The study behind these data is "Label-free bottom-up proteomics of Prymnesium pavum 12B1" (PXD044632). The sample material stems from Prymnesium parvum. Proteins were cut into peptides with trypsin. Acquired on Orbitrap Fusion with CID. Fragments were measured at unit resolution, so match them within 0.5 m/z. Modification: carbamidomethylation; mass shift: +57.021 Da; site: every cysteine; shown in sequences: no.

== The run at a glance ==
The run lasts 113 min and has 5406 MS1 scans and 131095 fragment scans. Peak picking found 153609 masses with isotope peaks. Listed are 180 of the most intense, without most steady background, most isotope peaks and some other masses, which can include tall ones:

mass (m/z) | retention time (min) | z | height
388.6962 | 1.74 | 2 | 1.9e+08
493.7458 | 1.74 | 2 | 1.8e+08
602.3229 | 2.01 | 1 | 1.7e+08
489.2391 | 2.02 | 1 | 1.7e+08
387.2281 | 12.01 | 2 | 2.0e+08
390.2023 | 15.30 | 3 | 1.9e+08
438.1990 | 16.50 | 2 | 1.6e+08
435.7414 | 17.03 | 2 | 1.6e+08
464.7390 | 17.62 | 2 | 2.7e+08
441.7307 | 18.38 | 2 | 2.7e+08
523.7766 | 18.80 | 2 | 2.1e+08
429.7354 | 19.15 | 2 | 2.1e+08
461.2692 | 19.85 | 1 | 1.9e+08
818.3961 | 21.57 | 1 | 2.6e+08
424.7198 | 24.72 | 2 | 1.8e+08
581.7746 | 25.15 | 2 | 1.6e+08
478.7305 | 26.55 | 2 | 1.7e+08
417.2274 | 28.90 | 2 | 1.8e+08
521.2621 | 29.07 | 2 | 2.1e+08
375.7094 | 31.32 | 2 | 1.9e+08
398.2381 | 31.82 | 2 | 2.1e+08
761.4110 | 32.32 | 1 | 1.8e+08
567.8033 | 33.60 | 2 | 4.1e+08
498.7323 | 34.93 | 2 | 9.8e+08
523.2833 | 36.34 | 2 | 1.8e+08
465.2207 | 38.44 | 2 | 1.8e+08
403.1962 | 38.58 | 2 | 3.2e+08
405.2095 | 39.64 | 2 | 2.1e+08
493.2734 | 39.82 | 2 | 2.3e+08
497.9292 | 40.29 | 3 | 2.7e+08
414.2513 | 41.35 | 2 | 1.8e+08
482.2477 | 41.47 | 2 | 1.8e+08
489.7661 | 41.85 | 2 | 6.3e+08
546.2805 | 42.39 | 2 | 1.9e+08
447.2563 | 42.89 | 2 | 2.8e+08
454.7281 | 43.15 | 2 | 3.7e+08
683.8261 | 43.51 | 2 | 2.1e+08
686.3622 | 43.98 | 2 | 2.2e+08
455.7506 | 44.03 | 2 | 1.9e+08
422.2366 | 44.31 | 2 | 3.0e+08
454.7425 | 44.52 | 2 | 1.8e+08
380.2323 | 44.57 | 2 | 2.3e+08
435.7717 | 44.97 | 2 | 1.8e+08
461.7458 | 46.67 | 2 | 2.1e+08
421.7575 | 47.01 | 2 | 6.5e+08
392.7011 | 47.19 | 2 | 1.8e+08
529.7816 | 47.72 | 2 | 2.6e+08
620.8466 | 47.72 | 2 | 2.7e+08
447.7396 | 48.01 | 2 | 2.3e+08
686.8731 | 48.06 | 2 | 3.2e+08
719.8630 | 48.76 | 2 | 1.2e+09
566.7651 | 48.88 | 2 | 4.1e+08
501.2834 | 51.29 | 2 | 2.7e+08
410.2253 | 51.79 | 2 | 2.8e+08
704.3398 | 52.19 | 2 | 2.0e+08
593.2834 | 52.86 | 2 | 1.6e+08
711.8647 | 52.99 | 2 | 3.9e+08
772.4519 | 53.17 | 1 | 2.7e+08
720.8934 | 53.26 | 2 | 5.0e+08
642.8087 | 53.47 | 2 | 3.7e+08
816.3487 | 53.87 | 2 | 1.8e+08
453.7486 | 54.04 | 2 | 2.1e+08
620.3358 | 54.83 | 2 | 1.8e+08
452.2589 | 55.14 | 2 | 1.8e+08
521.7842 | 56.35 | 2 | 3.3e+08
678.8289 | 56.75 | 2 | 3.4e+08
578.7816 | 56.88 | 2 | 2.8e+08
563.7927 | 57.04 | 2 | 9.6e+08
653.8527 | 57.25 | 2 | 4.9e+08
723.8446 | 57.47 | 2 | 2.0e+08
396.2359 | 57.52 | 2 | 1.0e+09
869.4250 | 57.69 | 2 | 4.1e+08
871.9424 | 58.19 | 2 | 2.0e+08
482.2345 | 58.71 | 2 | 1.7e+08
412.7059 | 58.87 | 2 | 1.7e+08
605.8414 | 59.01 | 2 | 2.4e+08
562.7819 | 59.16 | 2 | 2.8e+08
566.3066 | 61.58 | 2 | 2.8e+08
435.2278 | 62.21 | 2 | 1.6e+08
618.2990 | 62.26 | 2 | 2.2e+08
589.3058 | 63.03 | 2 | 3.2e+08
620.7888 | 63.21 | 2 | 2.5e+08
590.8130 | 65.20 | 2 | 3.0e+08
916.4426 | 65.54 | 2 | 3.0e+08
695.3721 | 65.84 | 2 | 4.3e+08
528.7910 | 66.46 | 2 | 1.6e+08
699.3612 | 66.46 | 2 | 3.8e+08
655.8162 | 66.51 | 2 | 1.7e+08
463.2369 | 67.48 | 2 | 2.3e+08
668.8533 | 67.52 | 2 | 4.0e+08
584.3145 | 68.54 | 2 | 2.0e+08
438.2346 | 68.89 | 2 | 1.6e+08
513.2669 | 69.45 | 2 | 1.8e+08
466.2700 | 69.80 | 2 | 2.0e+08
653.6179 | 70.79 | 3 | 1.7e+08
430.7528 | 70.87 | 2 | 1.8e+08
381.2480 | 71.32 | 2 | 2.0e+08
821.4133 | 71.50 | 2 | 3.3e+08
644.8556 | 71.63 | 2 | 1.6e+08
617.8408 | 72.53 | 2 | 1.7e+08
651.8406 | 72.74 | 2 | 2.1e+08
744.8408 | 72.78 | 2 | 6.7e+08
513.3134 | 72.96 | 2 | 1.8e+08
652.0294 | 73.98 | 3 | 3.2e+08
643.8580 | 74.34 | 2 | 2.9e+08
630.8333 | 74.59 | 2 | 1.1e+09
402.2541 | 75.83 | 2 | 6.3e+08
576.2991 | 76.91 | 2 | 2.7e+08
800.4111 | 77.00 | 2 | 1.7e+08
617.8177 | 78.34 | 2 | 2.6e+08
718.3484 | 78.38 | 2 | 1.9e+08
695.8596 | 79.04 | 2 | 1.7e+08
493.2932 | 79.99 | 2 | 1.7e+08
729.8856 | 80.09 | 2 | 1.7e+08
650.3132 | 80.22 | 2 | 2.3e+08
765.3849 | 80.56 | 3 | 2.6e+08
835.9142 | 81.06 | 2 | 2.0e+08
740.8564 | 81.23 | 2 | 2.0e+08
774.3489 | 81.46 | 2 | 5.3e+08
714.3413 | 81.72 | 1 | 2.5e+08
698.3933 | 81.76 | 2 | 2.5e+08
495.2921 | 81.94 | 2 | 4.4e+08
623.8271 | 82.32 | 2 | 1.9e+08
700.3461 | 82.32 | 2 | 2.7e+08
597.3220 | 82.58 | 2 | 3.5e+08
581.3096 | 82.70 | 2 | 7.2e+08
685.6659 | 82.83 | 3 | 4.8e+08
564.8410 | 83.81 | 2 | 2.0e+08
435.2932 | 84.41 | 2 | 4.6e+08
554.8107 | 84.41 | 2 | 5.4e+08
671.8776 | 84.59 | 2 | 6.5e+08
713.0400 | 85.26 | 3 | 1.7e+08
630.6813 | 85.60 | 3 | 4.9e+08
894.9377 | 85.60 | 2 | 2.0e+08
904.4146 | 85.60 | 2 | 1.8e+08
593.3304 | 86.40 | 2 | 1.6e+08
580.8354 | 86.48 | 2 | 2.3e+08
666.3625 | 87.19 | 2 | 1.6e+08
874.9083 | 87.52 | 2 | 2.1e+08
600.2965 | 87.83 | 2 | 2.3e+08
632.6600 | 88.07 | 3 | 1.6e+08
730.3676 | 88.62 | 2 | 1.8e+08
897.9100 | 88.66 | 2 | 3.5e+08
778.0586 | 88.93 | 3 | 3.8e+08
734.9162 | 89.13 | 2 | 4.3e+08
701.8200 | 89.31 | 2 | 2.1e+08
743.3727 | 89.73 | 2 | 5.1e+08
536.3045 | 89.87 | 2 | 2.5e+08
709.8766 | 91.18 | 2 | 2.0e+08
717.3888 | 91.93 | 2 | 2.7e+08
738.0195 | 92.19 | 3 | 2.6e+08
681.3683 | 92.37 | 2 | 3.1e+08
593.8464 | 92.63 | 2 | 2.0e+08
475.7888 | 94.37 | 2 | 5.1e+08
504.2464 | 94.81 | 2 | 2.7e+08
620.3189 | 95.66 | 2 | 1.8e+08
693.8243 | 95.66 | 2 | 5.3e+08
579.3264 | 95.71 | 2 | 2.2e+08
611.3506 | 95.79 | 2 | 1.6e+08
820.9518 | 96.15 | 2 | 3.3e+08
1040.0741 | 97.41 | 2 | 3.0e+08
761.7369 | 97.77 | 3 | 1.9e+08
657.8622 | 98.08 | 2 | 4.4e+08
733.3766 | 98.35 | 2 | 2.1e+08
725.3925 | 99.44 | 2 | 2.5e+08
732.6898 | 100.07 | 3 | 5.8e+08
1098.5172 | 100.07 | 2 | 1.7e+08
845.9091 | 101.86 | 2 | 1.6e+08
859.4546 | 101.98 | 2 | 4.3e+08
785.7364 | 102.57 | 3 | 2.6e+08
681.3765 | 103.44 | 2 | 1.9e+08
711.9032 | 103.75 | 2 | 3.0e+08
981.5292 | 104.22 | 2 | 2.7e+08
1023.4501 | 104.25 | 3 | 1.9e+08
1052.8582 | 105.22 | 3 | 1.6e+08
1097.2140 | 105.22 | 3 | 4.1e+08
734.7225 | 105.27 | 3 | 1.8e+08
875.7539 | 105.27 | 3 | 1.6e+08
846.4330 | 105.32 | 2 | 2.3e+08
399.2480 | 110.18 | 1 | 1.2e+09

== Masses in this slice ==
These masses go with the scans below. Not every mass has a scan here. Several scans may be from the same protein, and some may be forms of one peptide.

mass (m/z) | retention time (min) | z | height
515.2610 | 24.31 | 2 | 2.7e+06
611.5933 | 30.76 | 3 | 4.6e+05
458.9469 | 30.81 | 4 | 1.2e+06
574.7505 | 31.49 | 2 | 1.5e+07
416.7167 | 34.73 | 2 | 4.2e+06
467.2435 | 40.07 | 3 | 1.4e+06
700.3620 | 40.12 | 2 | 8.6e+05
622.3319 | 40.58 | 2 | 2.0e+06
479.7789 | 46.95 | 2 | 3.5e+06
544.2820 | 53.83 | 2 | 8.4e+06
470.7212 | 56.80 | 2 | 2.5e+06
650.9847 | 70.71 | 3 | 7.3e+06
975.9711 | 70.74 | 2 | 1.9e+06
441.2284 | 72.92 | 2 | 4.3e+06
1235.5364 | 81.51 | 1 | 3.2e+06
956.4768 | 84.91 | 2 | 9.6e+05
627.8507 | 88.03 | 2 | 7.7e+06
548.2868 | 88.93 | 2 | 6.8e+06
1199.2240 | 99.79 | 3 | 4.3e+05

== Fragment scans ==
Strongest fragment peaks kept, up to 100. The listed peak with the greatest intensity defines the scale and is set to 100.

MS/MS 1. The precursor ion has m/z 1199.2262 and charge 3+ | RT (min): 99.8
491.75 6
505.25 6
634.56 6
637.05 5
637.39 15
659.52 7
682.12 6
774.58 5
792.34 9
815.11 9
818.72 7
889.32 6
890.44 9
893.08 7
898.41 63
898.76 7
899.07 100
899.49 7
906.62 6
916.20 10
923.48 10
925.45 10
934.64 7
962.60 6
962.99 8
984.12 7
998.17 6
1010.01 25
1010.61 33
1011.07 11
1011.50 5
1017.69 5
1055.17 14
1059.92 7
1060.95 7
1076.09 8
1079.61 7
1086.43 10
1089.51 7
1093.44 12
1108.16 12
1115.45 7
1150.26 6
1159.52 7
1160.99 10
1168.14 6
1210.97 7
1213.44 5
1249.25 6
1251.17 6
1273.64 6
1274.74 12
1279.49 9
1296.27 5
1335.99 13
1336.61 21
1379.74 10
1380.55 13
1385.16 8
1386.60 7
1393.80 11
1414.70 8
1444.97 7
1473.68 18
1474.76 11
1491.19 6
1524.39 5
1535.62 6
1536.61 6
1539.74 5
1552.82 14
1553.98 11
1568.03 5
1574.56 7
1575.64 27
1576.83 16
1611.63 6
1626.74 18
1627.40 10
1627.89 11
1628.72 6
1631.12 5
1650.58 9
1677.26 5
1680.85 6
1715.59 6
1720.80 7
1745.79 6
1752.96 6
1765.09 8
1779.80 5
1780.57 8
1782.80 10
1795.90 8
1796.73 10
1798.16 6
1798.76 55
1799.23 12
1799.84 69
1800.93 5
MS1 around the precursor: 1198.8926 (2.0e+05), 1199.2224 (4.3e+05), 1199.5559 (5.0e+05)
Peptide call: FQGFGSDAIGGGGGGNGSFQPPGASLNPQGQDAGYVPK selected as M+2 [65%]; or FQGFGSDAIGGGGGGN[Deamidated]GSFQPPGASLNPQGQDAGYVPK selected as M+1 [25%]
Fragment matches under the best match:
* 637.39 = y12++
* 792.34 = b8-H2O
* 898.41 = y18++
* 923.48 = b9
* 934.64 = y9
* 1079.61 = y21++
* 1108.16 = y22++
* 1159.52 = y11
* 1160.99 = b26++
* 1273.64 = y12
* 1279.49 = y27++
* 1336.61 = y29++
* 1379.74 = b16
* 1386.60 = y13
* 1473.68 = y14
* 1474.76 = y14 isotope
* 1680.85 = y17-H2O
* 1795.90 = y18
* 1796.73 = y18 isotope
* 1798.76 = b20

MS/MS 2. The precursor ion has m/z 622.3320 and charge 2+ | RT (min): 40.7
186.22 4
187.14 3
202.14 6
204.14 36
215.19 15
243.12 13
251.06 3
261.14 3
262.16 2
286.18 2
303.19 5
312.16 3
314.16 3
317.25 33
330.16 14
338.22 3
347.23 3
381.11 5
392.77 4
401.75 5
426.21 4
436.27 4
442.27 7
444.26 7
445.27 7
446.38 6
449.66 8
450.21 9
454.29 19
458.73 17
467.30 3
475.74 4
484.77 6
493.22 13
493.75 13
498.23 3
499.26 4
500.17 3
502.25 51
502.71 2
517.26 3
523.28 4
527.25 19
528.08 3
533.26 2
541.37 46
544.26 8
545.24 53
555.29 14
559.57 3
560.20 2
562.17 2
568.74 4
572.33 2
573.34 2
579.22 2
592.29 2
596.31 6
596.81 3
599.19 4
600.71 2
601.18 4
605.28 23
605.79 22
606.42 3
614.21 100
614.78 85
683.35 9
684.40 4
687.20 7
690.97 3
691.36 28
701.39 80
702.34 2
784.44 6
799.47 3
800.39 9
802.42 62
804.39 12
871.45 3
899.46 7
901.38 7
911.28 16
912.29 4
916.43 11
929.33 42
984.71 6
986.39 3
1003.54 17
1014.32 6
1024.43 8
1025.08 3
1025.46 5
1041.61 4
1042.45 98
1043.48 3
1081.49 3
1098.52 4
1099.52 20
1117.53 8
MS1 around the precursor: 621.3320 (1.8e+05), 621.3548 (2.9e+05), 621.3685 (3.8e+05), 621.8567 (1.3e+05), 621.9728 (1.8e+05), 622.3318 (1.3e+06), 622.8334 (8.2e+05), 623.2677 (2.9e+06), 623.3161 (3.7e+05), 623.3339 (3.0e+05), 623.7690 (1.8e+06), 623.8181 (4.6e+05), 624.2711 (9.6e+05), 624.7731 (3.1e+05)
Peptide call: RTSPELDALGGK [95%]
Fragment matches:
* 204.14 = y2
* 243.12 = y3-H2O
* 261.14 = y3
* 317.25 = a3
* 442.27 = b4
* 450.21 = y9++
* 493.75 = y10++
* 614.21 = parent-NH3++
* 784.44 = y8-H2O
* 799.47 = b7
* 802.42 = y8
* 899.46 = y9

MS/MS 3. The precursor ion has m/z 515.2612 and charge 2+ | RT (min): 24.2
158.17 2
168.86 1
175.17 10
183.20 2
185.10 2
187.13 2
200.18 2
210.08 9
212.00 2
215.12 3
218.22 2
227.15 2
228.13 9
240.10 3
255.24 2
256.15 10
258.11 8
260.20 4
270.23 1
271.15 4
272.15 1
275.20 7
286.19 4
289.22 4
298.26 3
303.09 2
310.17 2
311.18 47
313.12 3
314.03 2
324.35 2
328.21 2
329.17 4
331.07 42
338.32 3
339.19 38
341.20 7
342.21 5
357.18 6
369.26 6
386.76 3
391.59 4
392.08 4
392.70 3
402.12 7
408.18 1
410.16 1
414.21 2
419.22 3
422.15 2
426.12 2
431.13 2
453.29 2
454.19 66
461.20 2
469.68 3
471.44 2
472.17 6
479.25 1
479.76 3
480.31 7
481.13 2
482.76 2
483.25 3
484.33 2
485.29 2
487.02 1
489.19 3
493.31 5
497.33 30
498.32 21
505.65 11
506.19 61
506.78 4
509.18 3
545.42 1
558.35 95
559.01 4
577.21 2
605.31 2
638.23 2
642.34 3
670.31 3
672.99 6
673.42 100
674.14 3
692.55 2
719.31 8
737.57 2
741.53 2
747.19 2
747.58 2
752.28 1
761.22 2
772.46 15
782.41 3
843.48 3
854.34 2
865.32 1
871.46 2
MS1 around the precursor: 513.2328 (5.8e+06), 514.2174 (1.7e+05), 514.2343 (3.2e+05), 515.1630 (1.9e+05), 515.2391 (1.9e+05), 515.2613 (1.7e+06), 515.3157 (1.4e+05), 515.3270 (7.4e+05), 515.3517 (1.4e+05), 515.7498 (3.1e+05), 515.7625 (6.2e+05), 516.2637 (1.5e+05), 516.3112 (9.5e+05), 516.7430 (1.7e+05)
Peptide call: EGAVDPSVGAK [99%]
Fragment matches:
* 218.22 = y2
* 240.10 = b3-H2O
* 258.11 = b3
* 275.20 = y3
* 329.17 = a4
* 339.19 = b4-H2O
* 386.76 = y8++
* 454.19 = b5-H2O
* 472.17 = b5
* 506.19 = parent-H2O++
* 558.35 = y6
* 673.42 = y7
* 772.46 = y8
* 843.48 = y9

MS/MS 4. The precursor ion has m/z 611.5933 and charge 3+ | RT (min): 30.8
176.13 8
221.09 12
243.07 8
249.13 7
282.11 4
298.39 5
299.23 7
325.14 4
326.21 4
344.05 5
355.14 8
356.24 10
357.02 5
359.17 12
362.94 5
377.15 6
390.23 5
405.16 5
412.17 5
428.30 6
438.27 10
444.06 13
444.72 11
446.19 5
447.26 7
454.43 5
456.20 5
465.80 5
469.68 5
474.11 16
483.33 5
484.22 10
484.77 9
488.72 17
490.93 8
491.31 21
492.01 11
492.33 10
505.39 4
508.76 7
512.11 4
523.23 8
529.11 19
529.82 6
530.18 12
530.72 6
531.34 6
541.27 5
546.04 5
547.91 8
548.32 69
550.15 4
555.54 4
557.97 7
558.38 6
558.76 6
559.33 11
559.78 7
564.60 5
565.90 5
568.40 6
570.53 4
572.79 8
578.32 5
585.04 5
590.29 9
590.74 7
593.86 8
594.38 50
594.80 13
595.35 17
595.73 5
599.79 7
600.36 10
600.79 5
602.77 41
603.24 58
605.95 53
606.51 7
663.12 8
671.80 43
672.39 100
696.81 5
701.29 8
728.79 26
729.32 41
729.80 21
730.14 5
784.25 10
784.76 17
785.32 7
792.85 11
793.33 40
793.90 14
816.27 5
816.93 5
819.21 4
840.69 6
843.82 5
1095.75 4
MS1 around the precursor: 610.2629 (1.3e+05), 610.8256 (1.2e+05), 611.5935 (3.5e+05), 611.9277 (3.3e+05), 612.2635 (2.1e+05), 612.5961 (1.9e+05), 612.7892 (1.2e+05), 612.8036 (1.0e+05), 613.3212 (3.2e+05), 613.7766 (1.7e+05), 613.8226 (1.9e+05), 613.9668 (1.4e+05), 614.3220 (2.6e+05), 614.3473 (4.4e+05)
Peptide call: FTQNPEGGDYGHHMSR [99%]
Fragment matches:
* 221.09 = a2
* 249.13 = b2
* 359.17 = b3-H2O or b6++
* 377.15 = b3
* 474.11 = b4-NH3 or b9++
* 491.31 = b4
* 529.11 = y14+++
* 605.95 = parent-H2O+++
* 671.80 = y12++
* 728.79 = y13++
* 793.33 = y14++

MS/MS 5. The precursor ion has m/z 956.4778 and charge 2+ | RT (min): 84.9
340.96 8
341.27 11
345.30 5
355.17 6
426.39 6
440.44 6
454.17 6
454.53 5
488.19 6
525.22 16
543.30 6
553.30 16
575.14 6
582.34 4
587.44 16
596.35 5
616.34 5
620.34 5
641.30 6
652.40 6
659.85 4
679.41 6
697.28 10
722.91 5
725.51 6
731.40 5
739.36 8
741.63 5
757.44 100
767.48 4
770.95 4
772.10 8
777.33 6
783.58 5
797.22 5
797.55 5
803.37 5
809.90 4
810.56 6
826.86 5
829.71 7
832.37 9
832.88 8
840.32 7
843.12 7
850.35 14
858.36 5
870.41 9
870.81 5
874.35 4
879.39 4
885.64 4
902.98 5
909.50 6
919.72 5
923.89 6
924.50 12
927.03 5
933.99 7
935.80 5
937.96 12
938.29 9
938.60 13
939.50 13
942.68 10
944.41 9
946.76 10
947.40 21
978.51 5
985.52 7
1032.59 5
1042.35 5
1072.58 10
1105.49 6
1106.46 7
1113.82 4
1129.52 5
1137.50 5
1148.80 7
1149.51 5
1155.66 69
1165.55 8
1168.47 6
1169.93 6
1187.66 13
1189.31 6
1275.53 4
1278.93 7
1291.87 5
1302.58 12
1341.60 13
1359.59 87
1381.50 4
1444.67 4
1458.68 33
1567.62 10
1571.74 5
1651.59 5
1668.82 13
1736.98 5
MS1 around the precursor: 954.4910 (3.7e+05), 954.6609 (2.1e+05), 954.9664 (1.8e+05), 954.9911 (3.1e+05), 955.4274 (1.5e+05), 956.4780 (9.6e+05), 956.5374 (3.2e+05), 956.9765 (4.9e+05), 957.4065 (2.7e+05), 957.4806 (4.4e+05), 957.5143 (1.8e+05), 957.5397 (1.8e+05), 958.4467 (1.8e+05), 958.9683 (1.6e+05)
Peptide call: VLQLVGDDSDLPEDATPK [99%]
Fragment matches:
* 341.27 = b3
* 345.30 = y3
* 426.39 = a4
* 553.30 = b5
* 582.34 = a6
* 725.51 = b7
* 739.36 = y7-H2O
* 757.44 = y7
* 850.35 = y16++
* 870.41 = y8
* 909.50 = b9-H2O
* 947.40 = parent-H2O++
* 985.52 = y9
* 1072.58 = y10
* 1137.50 = b11-H2O
* 1155.66 = b11
* 1187.66 = y11
* 1302.58 = y12
* 1341.60 = y13-H2O
* 1359.59 = y13
* 1458.68 = y14
* 1567.62 = b15
* 1571.74 = y15
* 1668.82 = b16

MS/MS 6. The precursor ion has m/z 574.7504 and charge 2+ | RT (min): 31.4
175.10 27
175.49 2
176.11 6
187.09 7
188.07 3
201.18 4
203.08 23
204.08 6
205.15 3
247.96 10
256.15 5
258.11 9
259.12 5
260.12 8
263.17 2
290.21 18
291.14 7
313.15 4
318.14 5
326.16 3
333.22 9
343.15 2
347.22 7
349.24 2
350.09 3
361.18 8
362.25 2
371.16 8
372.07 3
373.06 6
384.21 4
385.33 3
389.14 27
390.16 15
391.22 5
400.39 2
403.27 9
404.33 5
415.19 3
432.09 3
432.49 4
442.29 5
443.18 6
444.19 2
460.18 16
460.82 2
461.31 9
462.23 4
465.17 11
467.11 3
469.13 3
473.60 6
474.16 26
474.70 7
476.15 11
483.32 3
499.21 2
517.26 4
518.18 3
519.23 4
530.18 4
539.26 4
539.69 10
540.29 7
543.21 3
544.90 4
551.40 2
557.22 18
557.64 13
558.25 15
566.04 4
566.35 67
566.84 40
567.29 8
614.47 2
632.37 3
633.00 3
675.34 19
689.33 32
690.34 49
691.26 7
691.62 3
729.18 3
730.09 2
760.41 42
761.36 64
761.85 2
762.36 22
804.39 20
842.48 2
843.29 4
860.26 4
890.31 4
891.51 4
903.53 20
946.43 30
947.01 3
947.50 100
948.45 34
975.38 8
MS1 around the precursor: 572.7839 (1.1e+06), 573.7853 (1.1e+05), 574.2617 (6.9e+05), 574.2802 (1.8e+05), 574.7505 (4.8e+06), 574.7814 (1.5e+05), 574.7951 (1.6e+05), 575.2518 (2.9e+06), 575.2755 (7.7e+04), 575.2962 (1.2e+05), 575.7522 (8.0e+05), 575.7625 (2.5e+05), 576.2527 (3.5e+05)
Peptide call: AMGEADGNLDR [99%]
Fragment matches:
* 175.10 = y1 or a2
* 203.08 = b2
* 260.12 = b3
* 290.21 = y2
* 361.18 = a4
* 371.16 = b4-H2O
* 372.07 = b4-H2O isotope
* 389.14 = b4
* 403.27 = y3
* 460.18 = b5
* 517.26 = y4
* 539.69 = y10++
* 557.22 = b6-H2O or y5-NH3
* 689.33 = y6
* 760.41 = y7
* 946.43 = y9

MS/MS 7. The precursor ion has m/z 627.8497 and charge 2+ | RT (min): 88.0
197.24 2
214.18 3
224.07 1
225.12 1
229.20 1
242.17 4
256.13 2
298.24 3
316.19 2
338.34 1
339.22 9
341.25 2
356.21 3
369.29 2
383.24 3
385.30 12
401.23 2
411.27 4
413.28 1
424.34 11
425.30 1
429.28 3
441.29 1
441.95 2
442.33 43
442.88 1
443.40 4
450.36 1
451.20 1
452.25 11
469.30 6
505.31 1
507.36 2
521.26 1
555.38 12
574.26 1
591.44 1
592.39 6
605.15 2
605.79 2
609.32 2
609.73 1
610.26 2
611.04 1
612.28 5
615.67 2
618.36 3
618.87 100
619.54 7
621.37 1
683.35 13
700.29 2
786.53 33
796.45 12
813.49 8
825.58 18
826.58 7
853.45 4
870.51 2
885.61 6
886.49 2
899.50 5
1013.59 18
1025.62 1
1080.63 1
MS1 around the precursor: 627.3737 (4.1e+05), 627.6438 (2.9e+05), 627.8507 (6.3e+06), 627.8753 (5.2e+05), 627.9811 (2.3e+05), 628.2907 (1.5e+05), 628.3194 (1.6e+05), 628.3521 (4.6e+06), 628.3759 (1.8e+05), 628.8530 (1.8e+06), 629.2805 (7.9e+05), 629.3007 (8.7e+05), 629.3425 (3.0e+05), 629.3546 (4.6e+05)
Peptide call: QINICALGPLR [99%]
Fragment matches:
* 214.18 = a2
* 242.17 = b2
* 339.22 = b3-NH3
* 356.21 = b3
* 385.30 = y3
* 424.34 = y4-H2O
* 442.33 = y4
* 452.25 = b4-NH3
* 469.30 = b4
* 507.36 = y9++
* 555.38 = y5
* 609.32 = y6-NH3
* 612.28 = b5-NH3
* 618.87 = parent-H2O++
* 683.35 = b6-NH3
* 786.53 = y7
* 796.45 = b7-NH3
* 813.49 = b7
* 853.45 = b8-NH3
* 870.51 = b8
* 899.50 = y8
* 1013.59 = y9
* 1080.63 = b10

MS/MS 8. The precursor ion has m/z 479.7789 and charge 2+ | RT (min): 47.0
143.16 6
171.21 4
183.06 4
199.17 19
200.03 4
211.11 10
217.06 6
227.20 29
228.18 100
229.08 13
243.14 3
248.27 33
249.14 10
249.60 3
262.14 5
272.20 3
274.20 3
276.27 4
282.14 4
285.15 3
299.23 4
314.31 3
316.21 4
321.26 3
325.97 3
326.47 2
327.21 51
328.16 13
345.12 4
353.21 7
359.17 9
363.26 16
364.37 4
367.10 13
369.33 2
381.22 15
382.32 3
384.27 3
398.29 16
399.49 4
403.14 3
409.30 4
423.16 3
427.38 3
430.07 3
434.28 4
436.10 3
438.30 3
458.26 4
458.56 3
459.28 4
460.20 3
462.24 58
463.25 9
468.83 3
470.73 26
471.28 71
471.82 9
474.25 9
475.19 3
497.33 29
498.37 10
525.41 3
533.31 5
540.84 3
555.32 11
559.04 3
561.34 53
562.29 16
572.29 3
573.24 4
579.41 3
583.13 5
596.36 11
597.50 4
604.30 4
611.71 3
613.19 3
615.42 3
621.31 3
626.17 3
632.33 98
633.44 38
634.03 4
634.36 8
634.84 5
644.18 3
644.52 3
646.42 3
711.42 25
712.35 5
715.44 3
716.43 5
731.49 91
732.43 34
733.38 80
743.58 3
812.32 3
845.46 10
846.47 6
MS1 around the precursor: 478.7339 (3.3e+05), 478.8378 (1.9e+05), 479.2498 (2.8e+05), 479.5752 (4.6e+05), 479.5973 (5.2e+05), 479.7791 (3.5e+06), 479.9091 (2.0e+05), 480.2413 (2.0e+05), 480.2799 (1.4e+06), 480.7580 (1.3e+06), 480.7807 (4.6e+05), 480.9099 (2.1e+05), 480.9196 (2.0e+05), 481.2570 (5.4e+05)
Peptide call: INVAVVDTK [99%]
Fragment matches:
* 211.11 = b2-NH3
* 228.18 = b2
* 248.27 = y2
* 299.23 = a3
* 327.21 = b3
* 363.26 = y3
* 364.37 = y3 isotope
* 381.22 = b4-NH3
* 382.32 = b4-NH3 isotope
* 398.29 = b4
* 462.24 = y4
* 463.25 = y4 isotope
* 470.73 = parent-H2O++
* 497.33 = b5
* 498.37 = b5 isotope
* 561.34 = y5
* 562.29 = y5 isotope
* 579.41 = b6-NH3
* 596.36 = b6
* 597.50 = b6 isotope
* 632.33 = y6
* 633.44 = y6 isotope
* 711.42 = b7
* 712.35 = b7 isotope
* 731.49 = y7
* 732.43 = y7 isotope
* 845.46 = y8
* 846.47 = y8 isotope

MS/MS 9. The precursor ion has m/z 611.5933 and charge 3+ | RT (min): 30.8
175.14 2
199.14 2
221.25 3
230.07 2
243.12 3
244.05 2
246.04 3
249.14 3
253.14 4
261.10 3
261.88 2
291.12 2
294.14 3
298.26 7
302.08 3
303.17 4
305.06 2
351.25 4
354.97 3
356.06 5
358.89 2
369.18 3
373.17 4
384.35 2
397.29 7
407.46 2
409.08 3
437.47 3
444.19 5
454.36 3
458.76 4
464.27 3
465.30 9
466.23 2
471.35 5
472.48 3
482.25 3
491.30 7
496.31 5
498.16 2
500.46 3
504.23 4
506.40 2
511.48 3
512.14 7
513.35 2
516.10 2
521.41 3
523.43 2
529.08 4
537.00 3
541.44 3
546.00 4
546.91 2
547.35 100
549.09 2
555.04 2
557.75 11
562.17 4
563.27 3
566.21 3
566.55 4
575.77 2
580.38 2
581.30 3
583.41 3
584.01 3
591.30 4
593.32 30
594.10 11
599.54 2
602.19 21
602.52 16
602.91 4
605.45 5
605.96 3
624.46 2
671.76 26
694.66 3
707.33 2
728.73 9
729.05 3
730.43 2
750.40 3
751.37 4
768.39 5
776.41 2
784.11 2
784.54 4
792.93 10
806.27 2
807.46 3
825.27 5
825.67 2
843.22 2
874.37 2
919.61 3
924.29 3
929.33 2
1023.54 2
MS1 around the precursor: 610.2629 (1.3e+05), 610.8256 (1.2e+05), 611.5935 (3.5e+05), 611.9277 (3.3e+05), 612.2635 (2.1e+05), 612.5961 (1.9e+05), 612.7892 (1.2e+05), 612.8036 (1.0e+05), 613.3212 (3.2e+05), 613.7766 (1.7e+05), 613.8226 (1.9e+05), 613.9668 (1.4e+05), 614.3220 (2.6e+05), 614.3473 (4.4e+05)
The same precursor as scan 4 and at about the same time. The peaks in common include scan 4's b2, b4, y12++, y13++ and y14++.
Peptide call: FTQNPEGGDYGHHMSR [90%]
Fragment matches:
* 175.14 = y1
* 249.14 = b2
* 491.30 = b4
* 671.76 = y12++
* 728.73 = y13++
* 792.93 = y14++

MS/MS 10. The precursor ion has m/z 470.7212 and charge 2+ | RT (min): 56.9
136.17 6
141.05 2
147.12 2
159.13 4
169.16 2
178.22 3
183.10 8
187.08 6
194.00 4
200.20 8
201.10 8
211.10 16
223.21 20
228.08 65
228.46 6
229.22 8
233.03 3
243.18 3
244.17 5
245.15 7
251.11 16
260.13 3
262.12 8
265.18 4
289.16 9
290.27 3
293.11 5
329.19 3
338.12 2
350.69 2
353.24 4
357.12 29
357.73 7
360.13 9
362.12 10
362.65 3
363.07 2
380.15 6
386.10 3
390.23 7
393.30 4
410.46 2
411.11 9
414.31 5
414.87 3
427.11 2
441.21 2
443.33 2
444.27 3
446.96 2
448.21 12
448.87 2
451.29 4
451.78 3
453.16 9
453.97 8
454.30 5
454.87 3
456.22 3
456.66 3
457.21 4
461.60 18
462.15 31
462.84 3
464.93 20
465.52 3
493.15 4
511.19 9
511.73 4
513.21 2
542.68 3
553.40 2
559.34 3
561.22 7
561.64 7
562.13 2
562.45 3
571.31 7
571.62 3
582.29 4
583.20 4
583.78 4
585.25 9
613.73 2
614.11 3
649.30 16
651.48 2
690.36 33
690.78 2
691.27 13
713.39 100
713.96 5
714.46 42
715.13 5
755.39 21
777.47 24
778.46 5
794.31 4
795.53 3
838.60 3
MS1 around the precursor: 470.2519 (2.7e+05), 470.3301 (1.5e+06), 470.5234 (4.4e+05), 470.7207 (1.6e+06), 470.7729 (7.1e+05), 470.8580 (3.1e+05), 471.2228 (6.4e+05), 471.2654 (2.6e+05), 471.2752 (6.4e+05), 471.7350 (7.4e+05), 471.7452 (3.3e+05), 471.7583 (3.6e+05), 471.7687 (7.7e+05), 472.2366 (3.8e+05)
Peptide call: YSEIWDK [99%]
Fragment matches:
* 147.12 = y1
* 159.13 = immonium W
* 223.21 = a2
* 233.03 = b2-H2O
* 251.11 = b2
* 262.12 = y2
* 362.12 = b3-H2O
* 380.15 = b3
* 448.21 = y3
* 462.15 = parent-H2O++
* 493.15 = b4
* 561.22 = y4
* 690.36 = y5
* 777.47 = y6
* 778.46 = y6 isotope
* 794.31 = b6

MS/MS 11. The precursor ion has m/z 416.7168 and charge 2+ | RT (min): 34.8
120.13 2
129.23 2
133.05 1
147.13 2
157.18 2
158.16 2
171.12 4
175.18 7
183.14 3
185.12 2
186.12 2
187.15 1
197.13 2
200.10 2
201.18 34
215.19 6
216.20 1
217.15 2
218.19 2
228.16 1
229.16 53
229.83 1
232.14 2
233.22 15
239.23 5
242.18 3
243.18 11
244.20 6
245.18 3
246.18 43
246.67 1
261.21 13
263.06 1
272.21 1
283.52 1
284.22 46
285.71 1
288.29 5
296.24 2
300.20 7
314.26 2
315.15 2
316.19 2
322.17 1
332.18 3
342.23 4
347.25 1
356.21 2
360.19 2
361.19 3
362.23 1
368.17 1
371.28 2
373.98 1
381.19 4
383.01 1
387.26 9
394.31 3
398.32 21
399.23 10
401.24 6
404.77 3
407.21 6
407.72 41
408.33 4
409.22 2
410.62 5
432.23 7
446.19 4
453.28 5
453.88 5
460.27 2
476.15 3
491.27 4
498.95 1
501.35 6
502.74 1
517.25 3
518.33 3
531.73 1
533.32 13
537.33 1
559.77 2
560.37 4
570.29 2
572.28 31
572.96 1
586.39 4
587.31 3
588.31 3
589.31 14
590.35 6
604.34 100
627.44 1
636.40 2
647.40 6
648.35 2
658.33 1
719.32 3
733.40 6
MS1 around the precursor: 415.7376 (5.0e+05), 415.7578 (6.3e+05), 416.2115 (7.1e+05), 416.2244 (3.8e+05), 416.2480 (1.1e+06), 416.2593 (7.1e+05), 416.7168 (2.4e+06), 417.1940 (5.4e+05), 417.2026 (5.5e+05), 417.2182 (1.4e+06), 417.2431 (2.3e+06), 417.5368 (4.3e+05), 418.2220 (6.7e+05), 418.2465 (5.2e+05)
Peptide call: VEATWAR [99%]
Fragment matches:
* 158.16 = y1-NH3
* 175.18 = y1
* 201.18 = a2
* 229.16 = b2
* 246.18 = y2
* 300.20 = b3
* 401.24 = b4
* 407.72 = parent-H2O++
* 432.23 = y3
* 533.32 = y4
* 586.39 = y5-H2O
* 604.34 = y5
* 733.40 = y6

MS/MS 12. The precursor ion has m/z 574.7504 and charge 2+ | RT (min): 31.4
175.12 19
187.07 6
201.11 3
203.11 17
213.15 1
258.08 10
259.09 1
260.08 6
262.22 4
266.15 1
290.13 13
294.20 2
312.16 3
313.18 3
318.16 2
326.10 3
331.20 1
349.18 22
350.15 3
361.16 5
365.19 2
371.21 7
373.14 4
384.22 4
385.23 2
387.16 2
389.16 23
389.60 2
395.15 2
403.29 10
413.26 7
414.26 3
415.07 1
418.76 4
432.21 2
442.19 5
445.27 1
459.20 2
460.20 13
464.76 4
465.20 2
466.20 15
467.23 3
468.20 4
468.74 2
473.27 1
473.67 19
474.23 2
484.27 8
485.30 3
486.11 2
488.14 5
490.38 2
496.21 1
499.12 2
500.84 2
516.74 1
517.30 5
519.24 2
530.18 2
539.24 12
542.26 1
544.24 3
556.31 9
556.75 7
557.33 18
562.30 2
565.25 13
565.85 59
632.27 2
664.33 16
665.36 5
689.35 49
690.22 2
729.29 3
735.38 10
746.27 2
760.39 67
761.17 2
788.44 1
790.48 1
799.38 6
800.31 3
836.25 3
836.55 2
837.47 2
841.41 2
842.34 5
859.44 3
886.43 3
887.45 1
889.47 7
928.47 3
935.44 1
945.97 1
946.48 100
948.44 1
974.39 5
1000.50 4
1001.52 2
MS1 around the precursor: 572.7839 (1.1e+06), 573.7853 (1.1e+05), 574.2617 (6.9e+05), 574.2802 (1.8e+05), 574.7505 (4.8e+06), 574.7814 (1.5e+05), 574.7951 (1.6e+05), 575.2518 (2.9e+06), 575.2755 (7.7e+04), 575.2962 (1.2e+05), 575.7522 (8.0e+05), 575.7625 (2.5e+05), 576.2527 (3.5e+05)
The same precursor as scan 6 and at about the same time. Recurring here: scan 6's b5, y2, y3, y4, y6, y7, y9 and y10++.
Peptide call: AMGEADGNLDR [99%]
Fragment matches:
* 175.12 = y1 or a2
* 203.11 = b2
* 260.08 = b3
* 290.13 = y2
* 361.16 = a4
* 371.21 = b4-H2O
* 389.16 = b4
* 403.29 = y3
* 432.21 = a5
* 442.19 = b5-H2O
* 460.20 = b5
* 473.67 = y9++
* 517.30 = y4
* 539.24 = y10++
* 556.31 = y5-H2O
* 557.33 = y5-NH3
* 565.85 = parent-H2O++
* 632.27 = b7
* 689.35 = y6
* 690.22 = y6 isotope
* 729.29 = b8-NH3
* 746.27 = b8
* 760.39 = y7
* 842.34 = b9-NH3
* 859.44 = b9
* 889.47 = y8
* 928.47 = y9-H2O
* 946.48 = y9
* 974.39 = b10

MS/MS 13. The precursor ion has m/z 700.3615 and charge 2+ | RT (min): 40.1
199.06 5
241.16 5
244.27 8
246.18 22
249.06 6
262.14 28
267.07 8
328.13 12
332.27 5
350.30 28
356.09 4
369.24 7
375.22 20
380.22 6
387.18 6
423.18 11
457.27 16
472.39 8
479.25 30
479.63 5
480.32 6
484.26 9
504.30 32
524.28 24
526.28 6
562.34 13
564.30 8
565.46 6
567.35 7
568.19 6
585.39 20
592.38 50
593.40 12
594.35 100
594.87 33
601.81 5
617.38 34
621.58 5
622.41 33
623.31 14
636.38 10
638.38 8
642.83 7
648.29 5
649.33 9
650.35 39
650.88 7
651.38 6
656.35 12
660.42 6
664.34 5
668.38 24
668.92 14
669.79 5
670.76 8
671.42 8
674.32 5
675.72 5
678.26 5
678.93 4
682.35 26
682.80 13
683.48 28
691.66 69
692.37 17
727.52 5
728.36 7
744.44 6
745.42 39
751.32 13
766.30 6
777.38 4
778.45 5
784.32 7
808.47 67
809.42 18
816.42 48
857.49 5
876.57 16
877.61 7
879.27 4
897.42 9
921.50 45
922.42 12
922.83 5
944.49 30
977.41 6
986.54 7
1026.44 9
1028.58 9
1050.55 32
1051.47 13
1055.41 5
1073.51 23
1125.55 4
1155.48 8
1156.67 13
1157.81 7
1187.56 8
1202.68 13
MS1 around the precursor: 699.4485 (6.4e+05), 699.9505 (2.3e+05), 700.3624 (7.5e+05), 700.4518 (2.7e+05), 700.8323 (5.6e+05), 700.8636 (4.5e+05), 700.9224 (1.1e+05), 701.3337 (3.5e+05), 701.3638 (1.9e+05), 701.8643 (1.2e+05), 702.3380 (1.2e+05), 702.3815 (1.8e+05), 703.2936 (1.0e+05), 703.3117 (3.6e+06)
Peptide call: VLHEIGQVTM[Oxidation]EK [99%]
Fragment matches:
* 332.27 = b3-H2O
* 350.30 = b3
* 423.18 = y3
* 479.25 = b4
* 524.28 = y4
* 564.30 = a5
* 592.38 = b5
* 593.40 = b5 isotope
* 594.35 = y10++
* 623.31 = y5
* 649.33 = b6
* 650.88 = y11++
* 691.66 = parent-H2O++
* 751.32 = y6
* 777.38 = b7
* 808.47 = y7
* 809.42 = y7 isotope
* 876.57 = b8
* 877.61 = b8 isotope
* 921.50 = y8
* 922.42 = y8 isotope
* 1050.55 = y9
* 1051.47 = y9 isotope
* 1187.56 = y10

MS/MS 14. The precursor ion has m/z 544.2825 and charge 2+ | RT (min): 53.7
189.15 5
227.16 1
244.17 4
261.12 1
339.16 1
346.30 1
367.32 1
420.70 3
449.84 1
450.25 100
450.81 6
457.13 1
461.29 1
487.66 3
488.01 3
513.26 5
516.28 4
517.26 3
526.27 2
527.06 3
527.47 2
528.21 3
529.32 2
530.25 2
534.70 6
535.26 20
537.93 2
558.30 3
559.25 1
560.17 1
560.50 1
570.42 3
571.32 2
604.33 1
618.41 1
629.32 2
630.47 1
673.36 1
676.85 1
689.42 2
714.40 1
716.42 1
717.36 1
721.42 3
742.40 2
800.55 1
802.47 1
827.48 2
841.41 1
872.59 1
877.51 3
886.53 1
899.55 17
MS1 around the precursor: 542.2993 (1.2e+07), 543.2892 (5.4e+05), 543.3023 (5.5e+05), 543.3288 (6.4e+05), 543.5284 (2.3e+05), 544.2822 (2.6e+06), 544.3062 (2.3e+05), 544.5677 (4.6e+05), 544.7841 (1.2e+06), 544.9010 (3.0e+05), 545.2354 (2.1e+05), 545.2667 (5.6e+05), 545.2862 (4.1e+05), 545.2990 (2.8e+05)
Peptide call: TSPELDALGGK [99%]
Fragment matches:
* 189.15 = b2
* 244.17 = y3-NH3
* 450.25 = y9++
* 535.26 = parent-H2O++
* 827.48 = b8
* 899.55 = y9

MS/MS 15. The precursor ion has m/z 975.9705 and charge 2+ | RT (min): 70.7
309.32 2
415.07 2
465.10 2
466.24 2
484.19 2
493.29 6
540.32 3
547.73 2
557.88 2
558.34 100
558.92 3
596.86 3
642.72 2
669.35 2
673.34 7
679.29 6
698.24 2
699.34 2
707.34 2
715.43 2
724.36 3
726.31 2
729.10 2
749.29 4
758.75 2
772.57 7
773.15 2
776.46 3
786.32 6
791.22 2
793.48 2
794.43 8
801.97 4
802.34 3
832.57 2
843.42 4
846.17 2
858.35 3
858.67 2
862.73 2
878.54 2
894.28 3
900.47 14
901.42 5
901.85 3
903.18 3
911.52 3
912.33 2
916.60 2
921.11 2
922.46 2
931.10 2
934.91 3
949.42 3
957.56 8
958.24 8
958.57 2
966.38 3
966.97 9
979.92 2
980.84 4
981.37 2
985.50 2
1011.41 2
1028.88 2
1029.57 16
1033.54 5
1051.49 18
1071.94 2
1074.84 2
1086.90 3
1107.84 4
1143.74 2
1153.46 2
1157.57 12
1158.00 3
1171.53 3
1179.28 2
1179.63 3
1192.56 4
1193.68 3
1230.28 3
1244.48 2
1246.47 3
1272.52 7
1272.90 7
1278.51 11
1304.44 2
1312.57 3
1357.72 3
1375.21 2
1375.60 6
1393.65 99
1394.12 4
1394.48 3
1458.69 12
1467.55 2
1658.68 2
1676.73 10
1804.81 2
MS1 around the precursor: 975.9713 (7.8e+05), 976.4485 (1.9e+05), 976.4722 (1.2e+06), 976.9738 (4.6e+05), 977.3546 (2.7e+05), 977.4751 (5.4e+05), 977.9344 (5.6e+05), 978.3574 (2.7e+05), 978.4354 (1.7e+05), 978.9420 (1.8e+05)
Relative to scan 3, the neutral mass is about 921.42 Da heavier. Shared peaks include scan 3's y6, y7, y8 and y9. Moved by the same mass: that scan's b3 to 1179.63 (b10 here), b5 to 1393.65 (b12 here).
Peptide call: YSEIWDKEGAVDPSVGAK [99%]
Fragment matches:
* 493.29 = b4
* 540.32 = y6-H2O
* 558.34 = y6
* 673.34 = y7
* 679.29 = b5
* 772.57 = y8
* 776.46 = b6-H2O
* 794.43 = b6
* 843.42 = y9
* 900.47 = y10
* 901.42 = y10 isotope
* 922.46 = b7
* 966.97 = parent-H2O++
* 1029.57 = y11
* 1033.54 = b8-H2O
* 1051.49 = b8
* 1157.57 = y12
* 1179.63 = b10
* 1278.51 = b11
* 1375.60 = b12-H2O
* 1393.65 = b12
* 1458.69 = y14
* 1676.73 = b15
* 1804.81 = b17

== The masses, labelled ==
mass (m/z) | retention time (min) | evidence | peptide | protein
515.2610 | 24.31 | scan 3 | EGAVDPSVGAK | Protochlorophyllide reductase (A0AB34IXR2)
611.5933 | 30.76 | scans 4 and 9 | FTQNPEGGDYGHHMSR | Protochlorophyllide reductase (A0AB34IXR2)
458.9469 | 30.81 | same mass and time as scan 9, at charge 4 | FTQNPEGGDYGHHMSR | Protochlorophyllide reductase (A0AB34IXR2)
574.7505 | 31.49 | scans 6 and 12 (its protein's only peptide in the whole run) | AMGEADGNLDR | 40S ribosomal protein S21 (A0AB34IQY2) (rests on one peptide)
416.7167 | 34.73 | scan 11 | VEATWAR | Thioredoxin domain-containing protein (A0AB34J1A0)
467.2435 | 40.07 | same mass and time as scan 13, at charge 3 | VLHEIGQVTM[Oxidation]EK | Protochlorophyllide reductase (A0AB34IXR2)
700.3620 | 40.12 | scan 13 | VLHEIGQVTM[Oxidation]EK | Protochlorophyllide reductase (A0AB34IXR2)
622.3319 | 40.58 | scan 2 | RTSPELDALGGK | Protochlorophyllide reductase (A0AB34IXR2)
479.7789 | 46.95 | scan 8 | INVAVVDTK | Thioredoxin domain-containing protein (A0AB34J1A0)
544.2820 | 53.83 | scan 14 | TSPELDALGGK | Protochlorophyllide reductase (A0AB34IXR2)
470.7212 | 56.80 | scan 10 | YSEIWDK | Protochlorophyllide reductase (A0AB34IXR2)
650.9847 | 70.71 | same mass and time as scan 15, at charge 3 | YSEIWDKEGAVDPSVGAK | Protochlorophyllide reductase (A0AB34IXR2)
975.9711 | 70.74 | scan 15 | YSEIWDKEGAVDPSVGAK | Protochlorophyllide reductase (A0AB34IXR2)
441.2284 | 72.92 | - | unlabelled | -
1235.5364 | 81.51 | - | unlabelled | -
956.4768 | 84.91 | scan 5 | VLQLVGDDSDLPEDATPK | ENTH domain-containing protein (A0AB34J5W1)
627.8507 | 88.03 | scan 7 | QINICALGPLR | Protochlorophyllide reductase (A0AB34IXR2)
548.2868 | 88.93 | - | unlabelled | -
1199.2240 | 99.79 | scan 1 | FQGFGSDAIGGGGGGNGSFQPPGASLNPQGQDAGYVPK selected as M+2 (uncertain) | ENTH domain-containing protein (A0AB34J5W1)

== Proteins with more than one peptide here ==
- Scans 1 and 5: 2 peptides of ENTH domain-containing protein (AB1Y20_004142, A0AB34J5W1). These scans cover residues 133-170 and 426-443 of its 749 residues.
- Scans 2, 3, 4, 7, 9, 10, 13, 14 and 15: 8 peptides of Protochlorophyllide reductase (AB1Y20_007409, A0AB34IXR2). These scans cover residues 127-138, 191-201, 230-245, 282-299 and 301-312 of its 327 residues.
- Scans 8 and 11: 2 peptides of Thioredoxin domain-containing protein (AB1Y20_006656, A0AB34J1A0). These scans cover residues 78-84 and 101-109 of its 223 residues.